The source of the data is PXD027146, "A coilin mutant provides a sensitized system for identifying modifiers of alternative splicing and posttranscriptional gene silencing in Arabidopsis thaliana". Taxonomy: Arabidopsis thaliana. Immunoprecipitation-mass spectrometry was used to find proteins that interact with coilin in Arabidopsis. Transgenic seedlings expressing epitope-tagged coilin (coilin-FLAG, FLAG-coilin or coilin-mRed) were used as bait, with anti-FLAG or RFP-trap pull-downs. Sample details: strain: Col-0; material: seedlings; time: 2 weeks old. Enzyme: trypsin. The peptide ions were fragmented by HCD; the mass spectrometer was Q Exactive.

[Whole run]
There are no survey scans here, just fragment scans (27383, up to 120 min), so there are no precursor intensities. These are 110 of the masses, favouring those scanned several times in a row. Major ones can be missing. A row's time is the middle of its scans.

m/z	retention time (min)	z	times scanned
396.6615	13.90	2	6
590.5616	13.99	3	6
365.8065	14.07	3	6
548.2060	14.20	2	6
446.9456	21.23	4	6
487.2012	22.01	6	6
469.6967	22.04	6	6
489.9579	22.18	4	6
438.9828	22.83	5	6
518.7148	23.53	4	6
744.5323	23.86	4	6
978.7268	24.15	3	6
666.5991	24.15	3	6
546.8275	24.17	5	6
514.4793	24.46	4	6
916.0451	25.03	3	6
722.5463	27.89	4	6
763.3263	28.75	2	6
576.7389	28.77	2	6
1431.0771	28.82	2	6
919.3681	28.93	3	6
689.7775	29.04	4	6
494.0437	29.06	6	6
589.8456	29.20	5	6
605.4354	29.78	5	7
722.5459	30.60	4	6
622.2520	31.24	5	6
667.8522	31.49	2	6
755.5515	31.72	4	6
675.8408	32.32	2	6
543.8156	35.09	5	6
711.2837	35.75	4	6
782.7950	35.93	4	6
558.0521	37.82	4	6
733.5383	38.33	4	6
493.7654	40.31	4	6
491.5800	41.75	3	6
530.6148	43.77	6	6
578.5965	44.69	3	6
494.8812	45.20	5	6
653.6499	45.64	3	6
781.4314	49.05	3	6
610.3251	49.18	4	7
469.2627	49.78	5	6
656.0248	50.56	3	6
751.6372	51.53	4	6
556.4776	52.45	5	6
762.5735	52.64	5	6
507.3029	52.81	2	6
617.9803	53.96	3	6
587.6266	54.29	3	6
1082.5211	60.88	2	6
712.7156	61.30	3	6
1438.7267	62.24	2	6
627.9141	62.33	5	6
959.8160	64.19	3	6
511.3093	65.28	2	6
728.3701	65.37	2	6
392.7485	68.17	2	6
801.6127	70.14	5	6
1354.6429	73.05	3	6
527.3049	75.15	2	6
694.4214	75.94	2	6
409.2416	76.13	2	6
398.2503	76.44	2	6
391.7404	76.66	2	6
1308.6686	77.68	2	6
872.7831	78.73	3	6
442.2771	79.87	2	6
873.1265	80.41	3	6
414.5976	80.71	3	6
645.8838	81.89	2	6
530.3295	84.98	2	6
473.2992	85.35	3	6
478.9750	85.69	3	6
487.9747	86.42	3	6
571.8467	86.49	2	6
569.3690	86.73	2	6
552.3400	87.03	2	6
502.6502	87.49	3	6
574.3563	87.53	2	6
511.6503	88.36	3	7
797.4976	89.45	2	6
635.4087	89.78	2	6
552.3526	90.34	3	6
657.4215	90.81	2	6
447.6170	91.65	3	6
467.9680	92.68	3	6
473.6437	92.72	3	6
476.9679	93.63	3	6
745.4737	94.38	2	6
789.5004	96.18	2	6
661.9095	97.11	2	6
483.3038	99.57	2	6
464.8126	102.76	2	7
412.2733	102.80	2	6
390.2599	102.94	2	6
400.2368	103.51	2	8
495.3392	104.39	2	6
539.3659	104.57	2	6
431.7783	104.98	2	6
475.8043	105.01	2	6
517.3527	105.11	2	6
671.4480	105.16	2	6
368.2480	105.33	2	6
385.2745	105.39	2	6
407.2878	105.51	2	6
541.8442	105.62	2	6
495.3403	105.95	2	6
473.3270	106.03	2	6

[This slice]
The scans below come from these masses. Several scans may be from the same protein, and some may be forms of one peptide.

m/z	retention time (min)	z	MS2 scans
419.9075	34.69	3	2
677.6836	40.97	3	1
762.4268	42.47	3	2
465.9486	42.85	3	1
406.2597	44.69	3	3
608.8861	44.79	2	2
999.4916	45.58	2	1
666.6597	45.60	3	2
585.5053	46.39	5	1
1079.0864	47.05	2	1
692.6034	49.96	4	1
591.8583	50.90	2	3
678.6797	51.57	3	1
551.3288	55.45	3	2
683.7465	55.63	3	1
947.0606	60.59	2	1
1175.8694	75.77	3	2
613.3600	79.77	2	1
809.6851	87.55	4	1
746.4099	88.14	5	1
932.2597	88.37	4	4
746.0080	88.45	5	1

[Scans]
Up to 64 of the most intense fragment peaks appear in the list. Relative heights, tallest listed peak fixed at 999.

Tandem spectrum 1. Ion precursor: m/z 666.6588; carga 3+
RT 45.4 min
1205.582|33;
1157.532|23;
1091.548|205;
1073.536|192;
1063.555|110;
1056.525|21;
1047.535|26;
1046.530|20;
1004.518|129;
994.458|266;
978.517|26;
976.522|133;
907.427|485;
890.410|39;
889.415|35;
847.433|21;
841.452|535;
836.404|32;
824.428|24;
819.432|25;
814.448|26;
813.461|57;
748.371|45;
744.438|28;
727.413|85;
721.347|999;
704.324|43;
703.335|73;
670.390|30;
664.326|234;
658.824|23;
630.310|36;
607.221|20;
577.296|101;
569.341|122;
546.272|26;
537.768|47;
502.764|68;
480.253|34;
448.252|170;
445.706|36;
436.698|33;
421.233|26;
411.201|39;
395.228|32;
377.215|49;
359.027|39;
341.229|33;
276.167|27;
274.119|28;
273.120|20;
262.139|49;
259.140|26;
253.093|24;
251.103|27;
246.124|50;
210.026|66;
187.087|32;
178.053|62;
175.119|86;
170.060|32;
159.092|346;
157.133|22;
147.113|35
Peak annotations:
y1	175.119
y2	276.167
y3	377.215
y4	448.252
y5	577.296
y6	664.326
y7	721.347
y8	907.427
y9	994.458
y10	1157.532
b3	341.229
b5	569.341
b6	670.390
b7	727.413
b8	841.452
b8^2+	421.233
b9	1004.518
b9^2+	502.764
b10	1091.548
y2-NH3	259.140
y7-H2O	703.335
y7-NH3	704.324
y8-H2O	889.415
y8-NH3^2+	445.706
b8-NH3	824.428
b10-H2O	1073.536
b10-NH3^2+	537.768
b11-H2O^2+	630.310
b12-H2O^2+	658.824
a2	157.133
a8	813.461
a9	976.522
a10	1063.555
int SW-CO	246.124
int YS	251.103
int TGN	273.120
int SW	274.119
W immonium	159.092
Proposed sequence: ALRLDTGNYSWGSEATTR (99%)
Protein: Small ribosomal subunit protein eS8z (RPS8A, Q93VG5)

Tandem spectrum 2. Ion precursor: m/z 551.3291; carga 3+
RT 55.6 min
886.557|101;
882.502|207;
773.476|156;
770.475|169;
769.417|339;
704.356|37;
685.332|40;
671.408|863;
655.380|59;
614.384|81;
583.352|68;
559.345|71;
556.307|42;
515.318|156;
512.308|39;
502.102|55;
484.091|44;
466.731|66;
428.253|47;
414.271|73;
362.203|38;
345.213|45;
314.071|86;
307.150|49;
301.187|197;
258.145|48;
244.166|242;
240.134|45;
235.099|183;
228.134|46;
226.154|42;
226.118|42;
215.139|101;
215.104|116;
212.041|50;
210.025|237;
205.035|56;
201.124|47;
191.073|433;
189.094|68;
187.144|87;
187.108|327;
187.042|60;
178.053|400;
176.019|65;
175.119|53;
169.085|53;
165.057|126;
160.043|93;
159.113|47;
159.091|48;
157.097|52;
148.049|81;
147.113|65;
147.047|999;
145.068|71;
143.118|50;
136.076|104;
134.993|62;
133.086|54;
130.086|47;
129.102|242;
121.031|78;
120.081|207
Peak annotations:
y1	147.113
y2	244.166
y3	301.187
y4	414.271
y5	515.318
y6	614.384
y7	671.408
y8	770.475
b3	228.134
b6	583.352
b8	769.417
b9	882.502
y1-H2O	129.102
y1-NH3	130.086
y2-H2O	226.154
int GVT-H2O	240.134
int GVT	258.145
int KLAD	428.253
Proposed sequence: AGVNKLADLVGVTLGPK (99%)
Protein: Chaperonin 60 subunit beta 1, chloroplastic (CPN60B1, P21240) (or a close relative)

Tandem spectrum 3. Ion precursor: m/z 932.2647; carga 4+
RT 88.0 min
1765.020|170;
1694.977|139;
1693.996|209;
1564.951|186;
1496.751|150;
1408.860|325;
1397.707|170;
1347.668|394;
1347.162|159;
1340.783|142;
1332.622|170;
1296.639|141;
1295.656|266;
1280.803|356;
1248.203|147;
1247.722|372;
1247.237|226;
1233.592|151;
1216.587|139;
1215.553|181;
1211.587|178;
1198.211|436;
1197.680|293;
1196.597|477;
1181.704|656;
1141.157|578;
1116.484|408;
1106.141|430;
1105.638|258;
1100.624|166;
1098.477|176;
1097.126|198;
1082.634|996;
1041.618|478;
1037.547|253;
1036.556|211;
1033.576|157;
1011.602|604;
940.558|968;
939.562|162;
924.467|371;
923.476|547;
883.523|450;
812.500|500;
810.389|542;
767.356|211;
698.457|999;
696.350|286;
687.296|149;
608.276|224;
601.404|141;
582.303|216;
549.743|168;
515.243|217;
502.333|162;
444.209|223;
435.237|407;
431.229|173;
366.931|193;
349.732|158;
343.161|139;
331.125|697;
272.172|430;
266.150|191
Peak annotations:
y4	502.333
y5	601.404
y6	698.457
y6^2+	349.732
y7	812.500
y9	940.558
y10	1011.602
y11	1082.634
y12	1181.704
y14	1408.860
y16	1564.951
y17	1693.996
y18	1765.020
y19^2+	939.562
y21^2+	1041.618
y22^2+	1105.638
y23^2+	1141.157
y25^2+	1247.237
b3	331.125
b4	444.209
b5	515.243
b7	687.296
b14	1332.622
y22-NH3^2+	1097.126
b12-H2O	1116.484
b13-H2O	1215.553
int NDL	343.161
y22^2+ 13C	1106.141
Proposed sequence: TNDLAGDGTTTSVVLAQGFIAEGVKVVAAGANPVLITR (90%)
Protein: Chaperonin 60 subunit beta 1, chloroplastic (CPN60B1, P21240) (or a close relative)

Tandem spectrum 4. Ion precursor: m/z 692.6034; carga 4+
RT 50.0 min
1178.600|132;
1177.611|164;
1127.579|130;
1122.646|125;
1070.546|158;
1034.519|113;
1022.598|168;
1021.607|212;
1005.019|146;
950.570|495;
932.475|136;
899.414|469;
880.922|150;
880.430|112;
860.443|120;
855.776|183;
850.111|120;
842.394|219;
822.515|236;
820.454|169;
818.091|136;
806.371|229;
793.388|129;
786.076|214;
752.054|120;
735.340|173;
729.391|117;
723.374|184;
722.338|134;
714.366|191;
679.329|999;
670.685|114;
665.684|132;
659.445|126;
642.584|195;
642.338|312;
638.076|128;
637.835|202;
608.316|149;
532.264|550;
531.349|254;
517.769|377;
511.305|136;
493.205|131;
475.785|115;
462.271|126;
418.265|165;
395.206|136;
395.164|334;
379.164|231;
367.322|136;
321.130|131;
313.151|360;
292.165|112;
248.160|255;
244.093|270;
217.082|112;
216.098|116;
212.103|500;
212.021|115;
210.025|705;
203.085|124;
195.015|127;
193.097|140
Peak annotations:
y2	248.160
y4	418.265
y5	531.349
y6	659.445
y7	822.515
y9	950.570
y9^2+	475.785
y10	1021.607
y10^2+	511.305
y11	1122.646
y19^2+	1005.019
y20^2+	1070.546
y22^2+	1177.611
y24^3+	855.776
b2	203.085
int ADG	244.093
int PNT	313.151
Proposed sequence: AMPNTLMFRPADGNETAGAYKIAVTK (90%)
Protein: Transketolase-1, chloroplastic (TKL-1, Q8RWV0)

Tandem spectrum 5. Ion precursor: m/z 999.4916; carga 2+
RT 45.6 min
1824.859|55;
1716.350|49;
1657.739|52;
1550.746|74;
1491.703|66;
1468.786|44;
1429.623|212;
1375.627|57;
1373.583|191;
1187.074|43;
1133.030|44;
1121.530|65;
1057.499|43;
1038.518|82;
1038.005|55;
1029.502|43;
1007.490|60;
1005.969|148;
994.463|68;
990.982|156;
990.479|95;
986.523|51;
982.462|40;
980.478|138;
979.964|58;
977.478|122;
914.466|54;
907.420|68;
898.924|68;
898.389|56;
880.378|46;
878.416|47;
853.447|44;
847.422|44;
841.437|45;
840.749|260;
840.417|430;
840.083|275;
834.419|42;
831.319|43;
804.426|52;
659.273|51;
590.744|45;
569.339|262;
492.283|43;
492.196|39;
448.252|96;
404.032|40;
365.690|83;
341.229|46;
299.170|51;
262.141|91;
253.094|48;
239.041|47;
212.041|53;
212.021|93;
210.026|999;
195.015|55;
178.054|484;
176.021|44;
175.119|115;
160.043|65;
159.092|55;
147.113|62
The same neutral mass as scan 1, in a different charge state and at about the same time. Shared peaks include that scan's b3, b5, b8, y1, y4, y8 and y9.
Peak annotations:
y1	175.119
y4	448.252
y8	907.420
y9	994.463
y13	1429.623
y15	1657.739
b3	341.229
b5	569.339
b8	841.437
b14	1550.746
y16-NH3^2+	898.924
b9-H2O	986.523
p-H2O^2+	990.479
p-NH3^2+	990.982
W immonium	159.092
Proposed sequence: ALRLDTGNYSWGSEATTR (90%)
Protein: Small ribosomal subunit protein eS8z (RPS8A, Q93VG5)

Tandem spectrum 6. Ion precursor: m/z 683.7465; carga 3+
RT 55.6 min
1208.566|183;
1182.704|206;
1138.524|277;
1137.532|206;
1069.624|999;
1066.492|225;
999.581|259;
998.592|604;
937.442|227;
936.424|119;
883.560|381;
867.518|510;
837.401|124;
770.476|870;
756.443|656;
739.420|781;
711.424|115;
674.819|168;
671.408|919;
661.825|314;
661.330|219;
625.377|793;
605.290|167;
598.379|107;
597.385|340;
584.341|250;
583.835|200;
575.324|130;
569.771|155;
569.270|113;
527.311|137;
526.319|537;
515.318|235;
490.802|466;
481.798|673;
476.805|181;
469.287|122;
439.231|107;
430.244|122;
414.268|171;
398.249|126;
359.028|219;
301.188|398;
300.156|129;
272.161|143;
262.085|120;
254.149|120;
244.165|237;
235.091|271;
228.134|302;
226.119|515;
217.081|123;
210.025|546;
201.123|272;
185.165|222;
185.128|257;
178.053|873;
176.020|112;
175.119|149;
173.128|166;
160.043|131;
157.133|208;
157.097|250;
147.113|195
Compared with scan 2, this peptide measures about 397.25 Da heavier. Recurring here: that scan's y1, y2, y3, y4, y5, y7 and y8. Shifted by that mass: scan 2's b3 to 625.377 (b6 here).
Peak annotations:
y1	147.113
y2	244.165
y3	301.188
y4	414.268
y5	515.318
y7	671.408
y8	770.476
y9	883.560
y10	998.592
y11	1069.624
y12	1182.704
b3	398.249
b4	469.287
b6	625.377
b7	739.420
b8	867.518
b9^2+	490.802
b11^2+	583.835
b9-H2O^2+	481.798
b11-NH3^2+	575.324
a6	597.385
a7	711.424
int GV	157.097
int LA-CO	157.133
int VT-CO	173.128
int LA	185.128
int VT	201.123
int AGV	228.134
int TLG-H2O	254.149
int TLG	272.161
int LAD	300.156
b11^2+ 13C	584.341
Proposed sequence: RLQAGVNKLADLVGVTLGPK (99%)
Protein: Chaperonin 60 subunit beta 1, chloroplastic (CPN60B1, P21240)

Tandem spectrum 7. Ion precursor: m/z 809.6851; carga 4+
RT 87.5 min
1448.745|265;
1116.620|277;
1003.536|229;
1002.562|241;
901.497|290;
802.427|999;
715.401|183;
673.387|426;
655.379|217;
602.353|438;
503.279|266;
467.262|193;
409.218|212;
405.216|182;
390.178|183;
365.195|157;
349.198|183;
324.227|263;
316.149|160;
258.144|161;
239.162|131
Peak annotations:
y5	503.279
y6	602.353
y7	673.387
y8	802.427
y9	901.497
y10	1002.562
y14	1448.745
b3	258.144
y7-H2O	655.379
b5-H2O	467.262
int PLL	324.227
int KEF	405.216
Proposed sequence: SIGINSFGASAPAPLLYKEFGITVEAVVDAAK (90%)
Protein: Transketolase-1, chloroplastic (TKL-1, Q8RWV0)

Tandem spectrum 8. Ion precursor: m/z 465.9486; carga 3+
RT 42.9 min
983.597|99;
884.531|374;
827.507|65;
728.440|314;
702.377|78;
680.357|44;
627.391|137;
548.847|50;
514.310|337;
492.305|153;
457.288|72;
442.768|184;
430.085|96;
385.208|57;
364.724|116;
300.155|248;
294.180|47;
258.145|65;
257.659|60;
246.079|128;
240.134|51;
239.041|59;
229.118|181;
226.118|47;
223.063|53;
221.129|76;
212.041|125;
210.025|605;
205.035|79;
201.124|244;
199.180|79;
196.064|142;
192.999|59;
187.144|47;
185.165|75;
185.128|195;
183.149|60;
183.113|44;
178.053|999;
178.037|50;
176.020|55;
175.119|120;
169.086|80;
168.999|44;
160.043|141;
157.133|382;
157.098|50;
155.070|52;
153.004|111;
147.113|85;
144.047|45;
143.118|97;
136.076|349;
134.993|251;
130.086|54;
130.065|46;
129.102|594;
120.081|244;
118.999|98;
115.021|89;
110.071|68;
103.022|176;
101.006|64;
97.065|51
Peak annotations:
y1	175.119
y4	457.288
y5	514.310
y5^2+	257.659
y6	627.391
y7	728.440
y7^2+	364.724
y8	827.507
y9	884.531
y9^2+	442.768
y10	983.597
y10^2+	492.305
y11^2+	548.847
b2	185.128
b3	300.155
a2	157.133
int GVT-H2O	240.134
int GVT	258.145
int DLVG	385.208
Proposed sequence: LADLVGVTLGPKGR (99%)
Protein: Chaperonin 60 subunit beta 1, chloroplastic (CPN60B1, P21240) (or a close relative)

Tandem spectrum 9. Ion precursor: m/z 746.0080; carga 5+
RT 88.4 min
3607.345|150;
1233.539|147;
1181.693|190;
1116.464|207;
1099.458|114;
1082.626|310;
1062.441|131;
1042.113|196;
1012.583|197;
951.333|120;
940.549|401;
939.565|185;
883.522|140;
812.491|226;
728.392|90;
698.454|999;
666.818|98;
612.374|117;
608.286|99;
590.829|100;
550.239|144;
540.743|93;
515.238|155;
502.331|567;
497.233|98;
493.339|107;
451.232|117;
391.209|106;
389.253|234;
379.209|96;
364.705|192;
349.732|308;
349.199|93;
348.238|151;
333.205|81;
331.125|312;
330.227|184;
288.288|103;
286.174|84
Same neutral mass as scan 3, at another charge and at about the same time. Recurring here: scan 3's y4, y6, y6^2+, y7, y9, y11, y12 and y19^2+.
Peak annotations:
y3	389.253
y4	502.331
y6	698.454
y6^2+	349.732
y7	812.491
y8	883.522
y9	940.549
y11	1082.626
y12	1181.693
y19^2+	939.565
b3	331.125
b5	515.238
b13	1233.539
b5-H2O	497.233
b12-H2O	1116.464
int SVV	286.174
Proposed sequence: TNDLAGDGTTTSVVLAQGFIAEGVKVVAAGANPVLITR (90%)
Protein: Chaperonin 60 subunit beta 1, chloroplastic (CPN60B1, P21240) (or a close relative)

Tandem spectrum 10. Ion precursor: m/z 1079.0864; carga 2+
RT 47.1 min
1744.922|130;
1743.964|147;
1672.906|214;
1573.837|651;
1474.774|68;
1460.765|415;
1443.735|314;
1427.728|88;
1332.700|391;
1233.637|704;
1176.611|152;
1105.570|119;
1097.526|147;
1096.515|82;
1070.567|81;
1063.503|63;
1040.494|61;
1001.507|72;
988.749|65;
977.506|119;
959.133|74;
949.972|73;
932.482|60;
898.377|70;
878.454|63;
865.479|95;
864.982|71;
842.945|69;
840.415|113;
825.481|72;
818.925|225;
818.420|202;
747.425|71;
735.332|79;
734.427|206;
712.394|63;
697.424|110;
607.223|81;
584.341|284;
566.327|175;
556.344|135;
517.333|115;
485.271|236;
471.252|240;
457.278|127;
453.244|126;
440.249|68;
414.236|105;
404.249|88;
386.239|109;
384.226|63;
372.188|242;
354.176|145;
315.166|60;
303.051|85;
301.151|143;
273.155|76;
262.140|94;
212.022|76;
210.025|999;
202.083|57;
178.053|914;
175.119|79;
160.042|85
Peak annotations:
y3	404.249
y4	517.333
y6	747.425
y8	977.506
y9	1105.570
y10	1176.611
y11	1233.637
y12	1332.700
y13	1460.765
y14	1573.837
y15	1672.906
y16	1743.964
b4	315.166
b5	414.236
b6	485.271
b7	584.341
b8	697.424
b9	825.481
y3-H2O	386.239
y13-NH3	1443.735
b7-H2O	566.327
a6	457.278
a7	556.344
p-NH3^2+	1070.567
int SGG	202.083
int AQT	301.151
Proposed sequence: LSGGVAVIQVGAQTETELKEK (99%)
Protein: Chaperonin 60 subunit beta 1, chloroplastic (CPN60B1, P21240) (or a close relative)

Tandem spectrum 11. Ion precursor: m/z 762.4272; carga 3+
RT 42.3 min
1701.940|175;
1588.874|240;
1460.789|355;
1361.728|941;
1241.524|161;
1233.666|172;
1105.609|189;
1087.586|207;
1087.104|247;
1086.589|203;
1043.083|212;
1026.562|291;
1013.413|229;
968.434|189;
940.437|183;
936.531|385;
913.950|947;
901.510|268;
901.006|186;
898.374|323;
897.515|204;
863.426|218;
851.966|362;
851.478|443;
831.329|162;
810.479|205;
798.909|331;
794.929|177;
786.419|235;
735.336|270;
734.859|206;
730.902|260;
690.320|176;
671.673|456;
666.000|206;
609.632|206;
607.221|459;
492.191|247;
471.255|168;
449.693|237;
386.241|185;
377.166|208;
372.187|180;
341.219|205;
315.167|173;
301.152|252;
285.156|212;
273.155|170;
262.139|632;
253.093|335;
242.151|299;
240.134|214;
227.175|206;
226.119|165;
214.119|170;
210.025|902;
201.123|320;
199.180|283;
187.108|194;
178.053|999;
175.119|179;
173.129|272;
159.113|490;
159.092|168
Against scan 10, the neutral mass is about 128.10 Da heavier. Recurring here: that scan's b4. Shifted by that mass: scan 10's y8 to 1105.609 (y9 here), y9 to 1233.666 (y10 here), y11 to 1361.728 (y12 here), y12 to 1460.789 (y13 here), y13 to 1588.874 (y14 here).
Peak annotations:
y9	1105.609
y10	1233.666
y12	1361.728
y13	1460.789
y13^2+	730.902
y14	1588.874
y14^2+	794.929
y15	1701.940
y15^2+	851.478
y16^2+	901.006
y17^2+	936.531
y20^2+	1043.083
y21^2+	1086.589
b2	201.123
b4	315.167
y3-H2O	386.241
y9-H2O	1087.586
y14-NH3^2+	786.419
b3-H2O	240.134
a2	173.129
int GGV	214.119
int QVG	285.156
int AQT	301.152
int VIQ	341.219
y16^2+ 13C	901.510
Proposed sequence: LSGGVAVIQVGAQTETELKEKK (99%)
Protein: Chaperonin 60 subunit beta 1, chloroplastic (CPN60B1, P21240) (or a close relative)

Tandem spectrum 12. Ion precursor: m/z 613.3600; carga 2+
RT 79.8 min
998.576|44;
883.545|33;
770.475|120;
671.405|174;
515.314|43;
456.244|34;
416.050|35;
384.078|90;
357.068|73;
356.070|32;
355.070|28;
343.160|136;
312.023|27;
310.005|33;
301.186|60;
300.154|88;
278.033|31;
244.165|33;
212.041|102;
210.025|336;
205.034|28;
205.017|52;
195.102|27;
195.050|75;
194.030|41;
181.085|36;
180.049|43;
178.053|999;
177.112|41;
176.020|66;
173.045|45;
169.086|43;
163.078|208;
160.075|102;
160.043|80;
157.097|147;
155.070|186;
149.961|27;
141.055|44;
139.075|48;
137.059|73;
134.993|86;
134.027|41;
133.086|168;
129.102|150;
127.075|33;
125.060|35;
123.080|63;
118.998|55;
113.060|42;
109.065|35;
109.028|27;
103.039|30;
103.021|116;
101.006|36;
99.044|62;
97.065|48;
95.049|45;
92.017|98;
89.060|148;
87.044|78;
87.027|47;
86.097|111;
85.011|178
Relative to scan 2, this peptide measures about 426.26 Da lighter. Recurring here: scan 2's y2, y3, y5, y7 and y8. Moved by the same mass: that scan's b6 to 157.097 (b1 here), b8 to 343.160 (b3 here), b9 to 456.244 (b4 here).
Peak annotations:
y2	244.165
y3	301.186
y5	515.314
y7	671.405
y8	770.475
y10	998.576
b1	157.097
b3	343.160
b4	456.244
a1	129.102
L/I immonium	86.097
Proposed sequence: (carb)-LADLVGVTLGPK (90%)
Protein: Chaperonin 60 subunit beta 1, chloroplastic (CPN60B1, P21240) (or a close relative)

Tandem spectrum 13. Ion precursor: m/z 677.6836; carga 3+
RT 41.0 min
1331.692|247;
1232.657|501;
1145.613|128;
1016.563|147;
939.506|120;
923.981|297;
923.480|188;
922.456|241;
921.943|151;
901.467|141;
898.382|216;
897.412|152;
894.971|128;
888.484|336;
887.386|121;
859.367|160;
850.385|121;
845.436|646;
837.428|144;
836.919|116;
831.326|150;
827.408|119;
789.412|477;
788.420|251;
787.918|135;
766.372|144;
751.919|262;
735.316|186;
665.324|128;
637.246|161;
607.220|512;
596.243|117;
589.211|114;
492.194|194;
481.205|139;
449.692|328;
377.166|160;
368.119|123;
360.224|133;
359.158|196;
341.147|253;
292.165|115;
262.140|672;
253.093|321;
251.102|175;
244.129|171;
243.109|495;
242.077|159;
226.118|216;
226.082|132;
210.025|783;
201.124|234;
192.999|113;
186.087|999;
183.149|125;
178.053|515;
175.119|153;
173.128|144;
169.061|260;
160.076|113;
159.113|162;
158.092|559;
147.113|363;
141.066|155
Peak annotations:
y1	147.113
y3	360.224
y7	789.412
y8	888.484
y9	1016.563
y10	1145.613
y11	1232.657
y15^2+	787.918
y16^2+	845.436
y17^2+	894.971
y18^2+	923.480
b2	186.087
b3	243.109
y16-NH3^2+	836.919
b2-NH3	169.061
b3-NH3	226.082
b17-H2O^2+	827.408
a2	158.092
int GSV-H2O	226.118
int GSV	244.129
int VN(deam)GS	359.158
y15^2+ 13C	788.420
y16-NH3^2+ 13C	837.428
y18^2+ 13C	923.981
Proposed sequence: NAGVN(deam)GSVVSEKVLSNDNVK (90%)
Protein: Chaperonin 60 subunit beta 1, chloroplastic (CPN60B1, P21240)

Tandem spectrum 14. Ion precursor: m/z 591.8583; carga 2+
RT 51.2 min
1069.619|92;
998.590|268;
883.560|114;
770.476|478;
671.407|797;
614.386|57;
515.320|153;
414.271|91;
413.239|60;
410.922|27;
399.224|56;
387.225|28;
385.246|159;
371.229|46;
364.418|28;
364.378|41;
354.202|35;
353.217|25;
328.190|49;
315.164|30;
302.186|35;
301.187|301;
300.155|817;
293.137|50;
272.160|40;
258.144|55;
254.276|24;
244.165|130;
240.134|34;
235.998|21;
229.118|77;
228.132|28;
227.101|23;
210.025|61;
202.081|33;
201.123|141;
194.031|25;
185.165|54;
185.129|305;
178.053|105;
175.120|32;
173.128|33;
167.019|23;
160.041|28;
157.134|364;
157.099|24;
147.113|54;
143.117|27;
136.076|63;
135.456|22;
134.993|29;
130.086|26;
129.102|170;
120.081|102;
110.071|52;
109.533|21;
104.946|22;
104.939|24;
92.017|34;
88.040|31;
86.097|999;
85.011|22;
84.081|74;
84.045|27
Against scan 12, the neutral mass is about 43.00 Da lighter. Recurring here: scan 12's y2, y3, y5, y7, y8 and y10. Moved by the same mass: scan 12's b3 to 300.155, b4 to 413.239.
Peak annotations:
y1	147.113
y2	244.165
y3	301.187
y4	414.271
y5	515.320
y6	614.386
y7	671.407
y8	770.476
y9	883.560
y10	998.590
y11	1069.619
b2	185.129
b3	300.155
b4	413.239
y1-H2O	129.102
y1-NH3	130.086
a2	157.134
a3	272.160
a4	385.246
int VT-CO	173.128
int VT	201.123
int DL	229.118
int GVT-H2O	240.134
int GVT	258.144
int GVTL	371.229
int ADLV	399.224
K-NH3 immonium	84.081
L/I immonium	86.097
D immonium	88.040
Proposed sequence: LADLVGVTLGPK (99%)
Protein: Chaperonin 60 subunit beta 1, chloroplastic (CPN60B1, P21240) (or a close relative)

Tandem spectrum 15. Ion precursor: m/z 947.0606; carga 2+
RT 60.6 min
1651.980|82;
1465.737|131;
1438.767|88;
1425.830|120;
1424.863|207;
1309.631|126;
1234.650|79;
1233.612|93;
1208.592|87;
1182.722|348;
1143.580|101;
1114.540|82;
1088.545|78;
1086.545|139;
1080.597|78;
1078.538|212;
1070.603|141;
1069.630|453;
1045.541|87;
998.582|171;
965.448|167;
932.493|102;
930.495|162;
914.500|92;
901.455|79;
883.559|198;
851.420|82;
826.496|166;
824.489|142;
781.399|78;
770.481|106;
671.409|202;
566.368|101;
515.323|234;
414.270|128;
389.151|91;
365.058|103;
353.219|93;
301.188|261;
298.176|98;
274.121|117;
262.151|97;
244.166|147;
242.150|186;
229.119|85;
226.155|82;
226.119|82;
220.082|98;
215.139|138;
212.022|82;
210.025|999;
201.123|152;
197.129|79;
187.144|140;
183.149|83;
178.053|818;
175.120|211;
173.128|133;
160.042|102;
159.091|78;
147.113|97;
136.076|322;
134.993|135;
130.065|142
Relative to scan 6, the neutral mass is about 156.11 Da lighter. Recurring here: that scan's y4, y5, y7, y8, y9, y10, y11 and y12.
Peak annotations:
y1	147.113
y2	244.166
y3	301.188
y4	414.270
y5	515.323
y7	671.409
y8	770.481
y9	883.559
y10	998.582
y11	1069.630
y12	1182.722
y14	1424.863
y17	1651.980
y17^2+	826.496
b2	242.150
b8	824.489
y2-H2O	226.155
Proposed sequence: LQAGVNKLADLVGVTLGPK (99%)
Protein: Chaperonin 60 subunit beta 1, chloroplastic (CPN60B1, P21240) (or a close relative)

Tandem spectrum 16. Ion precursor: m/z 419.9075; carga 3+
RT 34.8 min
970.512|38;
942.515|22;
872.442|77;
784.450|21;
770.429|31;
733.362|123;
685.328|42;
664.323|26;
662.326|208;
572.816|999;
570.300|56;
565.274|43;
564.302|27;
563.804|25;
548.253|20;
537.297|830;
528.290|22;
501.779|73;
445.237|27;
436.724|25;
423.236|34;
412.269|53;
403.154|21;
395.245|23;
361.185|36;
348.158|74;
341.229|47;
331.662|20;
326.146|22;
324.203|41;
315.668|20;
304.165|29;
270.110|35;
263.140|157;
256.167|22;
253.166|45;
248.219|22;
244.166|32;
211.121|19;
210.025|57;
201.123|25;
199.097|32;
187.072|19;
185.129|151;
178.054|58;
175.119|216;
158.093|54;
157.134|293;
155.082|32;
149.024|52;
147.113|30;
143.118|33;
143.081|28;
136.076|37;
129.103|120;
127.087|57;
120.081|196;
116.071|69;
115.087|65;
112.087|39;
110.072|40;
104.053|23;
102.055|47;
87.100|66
Peak annotations:
y1	175.119
y2	304.165
y3	361.185
y5	565.274
y6	662.326
y7	733.362
y8^2+	445.237
y9^2+	501.779
y10^2+	537.297
y11^2+	572.816
b2	185.129
b3	256.167
y1-NH3	158.093
y5-NH3	548.253
y8-NH3	872.442
y8-NH3^2+	436.724
y10-H2O^2+	528.290
y11-NH3^2+	564.302
a2	157.134
int AA-CO	115.087
int PG-CO	127.087
int AA	143.081
int PG	155.082
int GE	187.072
int ALR	341.229
int AALR	412.269
E immonium	102.055
R-NH3 immonium	112.087
F immonium	120.081
Proposed sequence: IAALRAPGFGER (99%)
Protein: Chaperonin 60 subunit beta 1, chloroplastic (CPN60B1, P21240)

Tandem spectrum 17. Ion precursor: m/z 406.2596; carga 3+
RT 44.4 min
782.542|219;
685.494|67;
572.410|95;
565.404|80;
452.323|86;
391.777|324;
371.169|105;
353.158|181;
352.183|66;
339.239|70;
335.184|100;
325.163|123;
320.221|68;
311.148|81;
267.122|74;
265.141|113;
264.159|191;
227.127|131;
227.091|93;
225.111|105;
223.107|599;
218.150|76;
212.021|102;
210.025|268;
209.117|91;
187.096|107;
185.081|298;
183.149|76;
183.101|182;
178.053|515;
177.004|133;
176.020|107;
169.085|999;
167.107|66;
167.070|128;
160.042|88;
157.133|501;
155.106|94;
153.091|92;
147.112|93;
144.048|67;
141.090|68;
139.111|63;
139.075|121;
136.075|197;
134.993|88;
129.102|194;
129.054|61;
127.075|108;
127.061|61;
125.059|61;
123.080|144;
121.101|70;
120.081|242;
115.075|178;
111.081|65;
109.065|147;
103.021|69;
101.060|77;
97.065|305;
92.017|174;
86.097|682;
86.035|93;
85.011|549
Peak annotations:
y1	147.112
y2	218.150
y5	572.410
y6	685.494
y7	782.542
y7^2+	391.777
y1-H2O	129.102
a2	157.133
int PLK	339.239
int PLKL	452.323
int PLKLI	565.404
L/I immonium	86.097
Y immonium	136.075
Proposed sequence: ALSYPLKLIAK (99%)
Protein: Chaperonin 60 subunit beta 1, chloroplastic (CPN60B1, P21240) (or a close relative)

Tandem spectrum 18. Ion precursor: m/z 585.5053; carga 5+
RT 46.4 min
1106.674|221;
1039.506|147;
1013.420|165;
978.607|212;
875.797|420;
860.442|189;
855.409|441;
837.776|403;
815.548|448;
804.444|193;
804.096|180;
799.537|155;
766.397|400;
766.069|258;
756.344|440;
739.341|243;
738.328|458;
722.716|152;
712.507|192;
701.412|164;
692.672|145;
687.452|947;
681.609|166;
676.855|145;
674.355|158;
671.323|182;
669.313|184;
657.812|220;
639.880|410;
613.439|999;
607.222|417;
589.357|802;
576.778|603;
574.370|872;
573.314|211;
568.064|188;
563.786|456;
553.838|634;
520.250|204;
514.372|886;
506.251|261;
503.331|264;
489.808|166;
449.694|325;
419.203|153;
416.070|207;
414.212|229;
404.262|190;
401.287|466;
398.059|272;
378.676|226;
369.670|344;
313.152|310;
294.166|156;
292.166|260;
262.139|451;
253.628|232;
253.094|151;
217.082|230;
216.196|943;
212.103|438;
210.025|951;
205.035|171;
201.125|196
Relative to scan 4, the neutral mass is about 156.11 Da heavier. Moved by the same mass: scan 4's y2 to 404.262 (y3 here), y4 to 574.370 (y5 here), y5 to 687.452 (y6 here), y6 to 815.548 (y7 here), y7 to 978.607 (y8 here).
Peak annotations:
y3	404.262
y4	503.331
y5	574.370
y6	687.452
y7	815.548
y8	978.607
y8^2+	489.808
y10	1106.674
y10^2+	553.838
y11^2+	589.357
y12^2+	639.880
y21^3+	766.069
int PNT	313.152
y21^3+ 13C	766.397
Proposed sequence: AMPNTLMFRPADGNETAGAYKIAVTKR (90%)
Protein: Transketolase-1, chloroplastic (TKL-1, Q8RWV0)

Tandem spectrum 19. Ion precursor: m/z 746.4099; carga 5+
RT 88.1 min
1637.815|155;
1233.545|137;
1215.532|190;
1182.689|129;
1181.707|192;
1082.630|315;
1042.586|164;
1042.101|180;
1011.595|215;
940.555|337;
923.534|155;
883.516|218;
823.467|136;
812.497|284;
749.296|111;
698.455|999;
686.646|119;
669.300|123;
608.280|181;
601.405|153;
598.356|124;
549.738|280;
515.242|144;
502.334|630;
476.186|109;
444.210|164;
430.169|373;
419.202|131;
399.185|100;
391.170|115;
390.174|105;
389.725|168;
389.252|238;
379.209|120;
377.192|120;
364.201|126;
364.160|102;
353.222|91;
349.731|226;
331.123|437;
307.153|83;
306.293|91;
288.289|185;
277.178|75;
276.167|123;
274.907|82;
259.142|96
Peak annotations:
y2	276.167
y3	389.252
y4	502.334
y5	601.405
y6	698.455
y6^2+	349.731
y7	812.497
y9	940.555
y10	1011.595
y11	1082.630
y12	1181.707
b3	331.123
b4	444.210
b5	515.242
b13	1233.545
y2-NH3	259.142
y9-NH3	923.534
b13-H2O	1215.532
Proposed sequence: TNDLAGDGTTTSVVLAQGFIAEGVKVVAAGANPVLITR isolated at M+2 (90%)
Protein: Chaperonin 60 subunit beta 1, chloroplastic (CPN60B1, P21240) (or a close relative)

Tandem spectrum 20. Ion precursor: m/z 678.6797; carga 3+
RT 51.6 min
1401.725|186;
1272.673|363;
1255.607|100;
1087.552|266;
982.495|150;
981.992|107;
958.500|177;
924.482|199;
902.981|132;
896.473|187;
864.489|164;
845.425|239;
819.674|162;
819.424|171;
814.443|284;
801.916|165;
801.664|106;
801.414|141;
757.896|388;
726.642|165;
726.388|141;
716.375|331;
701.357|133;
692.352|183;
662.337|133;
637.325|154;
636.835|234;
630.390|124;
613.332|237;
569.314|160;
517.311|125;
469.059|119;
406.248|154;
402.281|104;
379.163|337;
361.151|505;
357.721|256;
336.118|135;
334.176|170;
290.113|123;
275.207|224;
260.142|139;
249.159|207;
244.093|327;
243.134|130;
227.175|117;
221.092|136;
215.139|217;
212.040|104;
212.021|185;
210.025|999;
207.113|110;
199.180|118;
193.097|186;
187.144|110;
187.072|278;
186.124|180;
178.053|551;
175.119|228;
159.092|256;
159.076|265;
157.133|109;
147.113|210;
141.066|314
Peak annotations:
y1	147.113
y2	275.207
y3	406.248
y4	569.314
y5	716.375
y6	845.425
y7	958.500
y8	1087.552
y10	1272.673
y10^2+	636.835
y11	1401.725
y11^2+	701.357
y12^2+	757.896
y13^2+	814.443
y15^2+	924.482
y16^2+	981.992
b2	187.072
b3	244.093
y11-H2O^2+	692.352
a2	159.076
int GYI	334.176
int DGY	336.118
y16^2+ 13C	982.495
Proposed sequence: ADGYILEGKELEFYMKK (99%)
Protein: Small ribosomal subunit protein eS8z (RPS8A, Q93VG5) (or a close relative)

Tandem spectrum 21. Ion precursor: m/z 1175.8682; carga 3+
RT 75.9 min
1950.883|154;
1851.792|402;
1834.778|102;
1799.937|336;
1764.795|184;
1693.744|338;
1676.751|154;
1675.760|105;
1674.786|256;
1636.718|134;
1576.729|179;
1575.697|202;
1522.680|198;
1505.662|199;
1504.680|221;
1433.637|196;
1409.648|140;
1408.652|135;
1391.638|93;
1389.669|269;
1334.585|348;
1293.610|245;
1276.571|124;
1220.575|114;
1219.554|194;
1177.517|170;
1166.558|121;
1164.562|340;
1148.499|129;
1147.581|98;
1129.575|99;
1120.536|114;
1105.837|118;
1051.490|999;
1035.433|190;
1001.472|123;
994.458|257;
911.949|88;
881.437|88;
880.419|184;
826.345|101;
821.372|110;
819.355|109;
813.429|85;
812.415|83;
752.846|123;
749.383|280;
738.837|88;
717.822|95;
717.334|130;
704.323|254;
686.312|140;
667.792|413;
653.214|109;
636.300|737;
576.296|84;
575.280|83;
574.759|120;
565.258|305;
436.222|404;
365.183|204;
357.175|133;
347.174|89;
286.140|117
Peak annotations:
y3	365.183
y4	436.222
y5	565.258
y6	636.300
y7	749.383
y8	880.419
y9	994.458
y10	1051.490
y11	1164.562
y12	1293.610
y13	1408.652
y14	1522.680
y15	1636.718
y16	1693.744
y17	1764.795
y18	1851.792
y19	1950.883
b3	347.174
b5	575.280
b6	704.323
b7	819.355
b9	1035.433
b10	1148.499
b10^2+	574.759
b11	1219.554
b12	1334.585
b12^2+	667.792
b13	1433.637
b13^2+	717.334
b14	1504.680
b14^2+	752.846
b15	1575.697
b16	1674.786
y12-NH3	1276.571
y13-NH3	1391.638
y14-NH3	1505.662
y16-H2O	1675.760
y16-NH3	1676.751
y18-NH3	1834.778
b6-H2O	686.312
int ADV	286.140
int ADVA	357.175
y13 13C	1409.648
Proposed sequence: MSKEVEDSELADVAAVSAGNNDEIGNMIAEAMSK (99%)
Protein: Chaperonin 60 subunit beta 1, chloroplastic (CPN60B1, P21240)

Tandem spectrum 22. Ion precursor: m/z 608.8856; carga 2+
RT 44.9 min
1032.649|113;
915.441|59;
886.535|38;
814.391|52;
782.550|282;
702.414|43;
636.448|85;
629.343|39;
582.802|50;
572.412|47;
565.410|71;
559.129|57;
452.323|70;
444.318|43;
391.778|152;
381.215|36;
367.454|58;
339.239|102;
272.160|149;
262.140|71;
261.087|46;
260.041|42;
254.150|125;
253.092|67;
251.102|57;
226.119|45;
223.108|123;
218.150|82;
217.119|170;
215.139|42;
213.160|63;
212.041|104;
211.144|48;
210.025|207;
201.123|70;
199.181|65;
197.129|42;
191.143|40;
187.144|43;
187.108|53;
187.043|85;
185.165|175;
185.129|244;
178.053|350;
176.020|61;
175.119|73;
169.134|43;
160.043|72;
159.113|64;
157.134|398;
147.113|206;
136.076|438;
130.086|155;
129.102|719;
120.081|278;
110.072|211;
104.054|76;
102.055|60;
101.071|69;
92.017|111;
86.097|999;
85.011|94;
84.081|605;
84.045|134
The same neutral mass as scan 17, in a different charge state. Recurring here: scan 17's y1, y2, y5, y7 and y7^2+.
Peak annotations:
y1	147.113
y2	218.150
y4	444.318
y5	572.412
y7	782.550
y7^2+	391.778
y9	1032.649
b2	185.129
b3	272.160
b8	886.535
y1-H2O	129.102
y1-NH3	130.086
y2-NH3	201.123
b3-H2O	254.150
a2	157.134
int PLK	339.239
int PLKL	452.323
int PLKLI	565.410
int PLKLIA	636.448
K-NH3 immonium	84.081
L/I immonium	86.097
Y immonium	136.076
Proposed sequence: ALSYPLKLIAK (99%)
Protein: Chaperonin 60 subunit beta 1, chloroplastic (CPN60B1, P21240) (or a close relative)

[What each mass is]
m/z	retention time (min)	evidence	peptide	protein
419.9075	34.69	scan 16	IAALRAPGFGER	CPN60B1
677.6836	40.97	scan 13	NAGVN(deam)GSVVSEKVLSNDNVK	CPN60B1
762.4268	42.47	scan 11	LSGGVAVIQVGAQTETELKEKK	CPN60B1 (or a close relative)
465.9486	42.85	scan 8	LADLVGVTLGPKGR	CPN60B1 (or a close relative)
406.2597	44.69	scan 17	ALSYPLKLIAK	CPN60B1 (or a close relative)
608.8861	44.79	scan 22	ALSYPLKLIAK	CPN60B1 (or a close relative)
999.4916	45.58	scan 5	ALRLDTGNYSWGSEATTR	RPS8A
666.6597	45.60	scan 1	ALRLDTGNYSWGSEATTR	RPS8A
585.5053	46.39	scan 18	AMPNTLMFRPADGNETAGAYKIAVTKR	TKL-1
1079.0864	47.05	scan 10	LSGGVAVIQVGAQTETELKEK	CPN60B1 (or a close relative)
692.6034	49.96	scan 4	AMPNTLMFRPADGNETAGAYKIAVTK	TKL-1
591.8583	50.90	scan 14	LADLVGVTLGPK	CPN60B1 (or a close relative)
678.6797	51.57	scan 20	ADGYILEGKELEFYMKK	RPS8A (or a close relative)
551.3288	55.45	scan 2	AGVNKLADLVGVTLGPK	CPN60B1 (or a close relative)
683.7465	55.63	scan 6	RLQAGVNKLADLVGVTLGPK	CPN60B1
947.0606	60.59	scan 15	LQAGVNKLADLVGVTLGPK	CPN60B1 (or a close relative)
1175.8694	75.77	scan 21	MSKEVEDSELADVAAVSAGNNDEIGNMIAEAMSK	CPN60B1
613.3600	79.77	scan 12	(carb)-LADLVGVTLGPK	CPN60B1 (or a close relative)
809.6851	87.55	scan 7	SIGINSFGASAPAPLLYKEFGITVEAVVDAAK	TKL-1
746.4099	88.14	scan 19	TNDLAGDGTTTSVVLAQGFIAEGVKVVAAGANPVLITR isolated at M+2	CPN60B1 (or a close relative)
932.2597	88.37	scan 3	TNDLAGDGTTTSVVLAQGFIAEGVKVVAAGANPVLITR	CPN60B1 (or a close relative)
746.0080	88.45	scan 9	TNDLAGDGTTTSVVLAQGFIAEGVKVVAAGANPVLITR	CPN60B1 (or a close relative)

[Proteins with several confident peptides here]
- Scans 1, 5 and 20: 2 peptides of Small ribosomal subunit protein eS8z (RPS8A, Q93VG5). These scans cover residues 58-75 and 196-212 of its 222 residues. 1 of the peptides could also come from a close relative.
- Scans 2, 3, 6, 8, 9, 10, 11, 12, 13, 14, 15, 16, 17, 19, 21 and 22: 12 peptides of Chaperonin 60 subunit beta 1, chloroplastic (CPN60B1, P21240). These scans cover residues 70-91, 136-173, 189-222, 327-338, 426-447 and 502-532 of its 600 residues. 8 of the peptides could also come from a close relative.
- Scans 4, 7 and 18: 3 peptides of Transketolase-1, chloroplastic (TKL-1, Q8RWV0). These scans cover residues 562-588 and 707-738 of its 741 residues.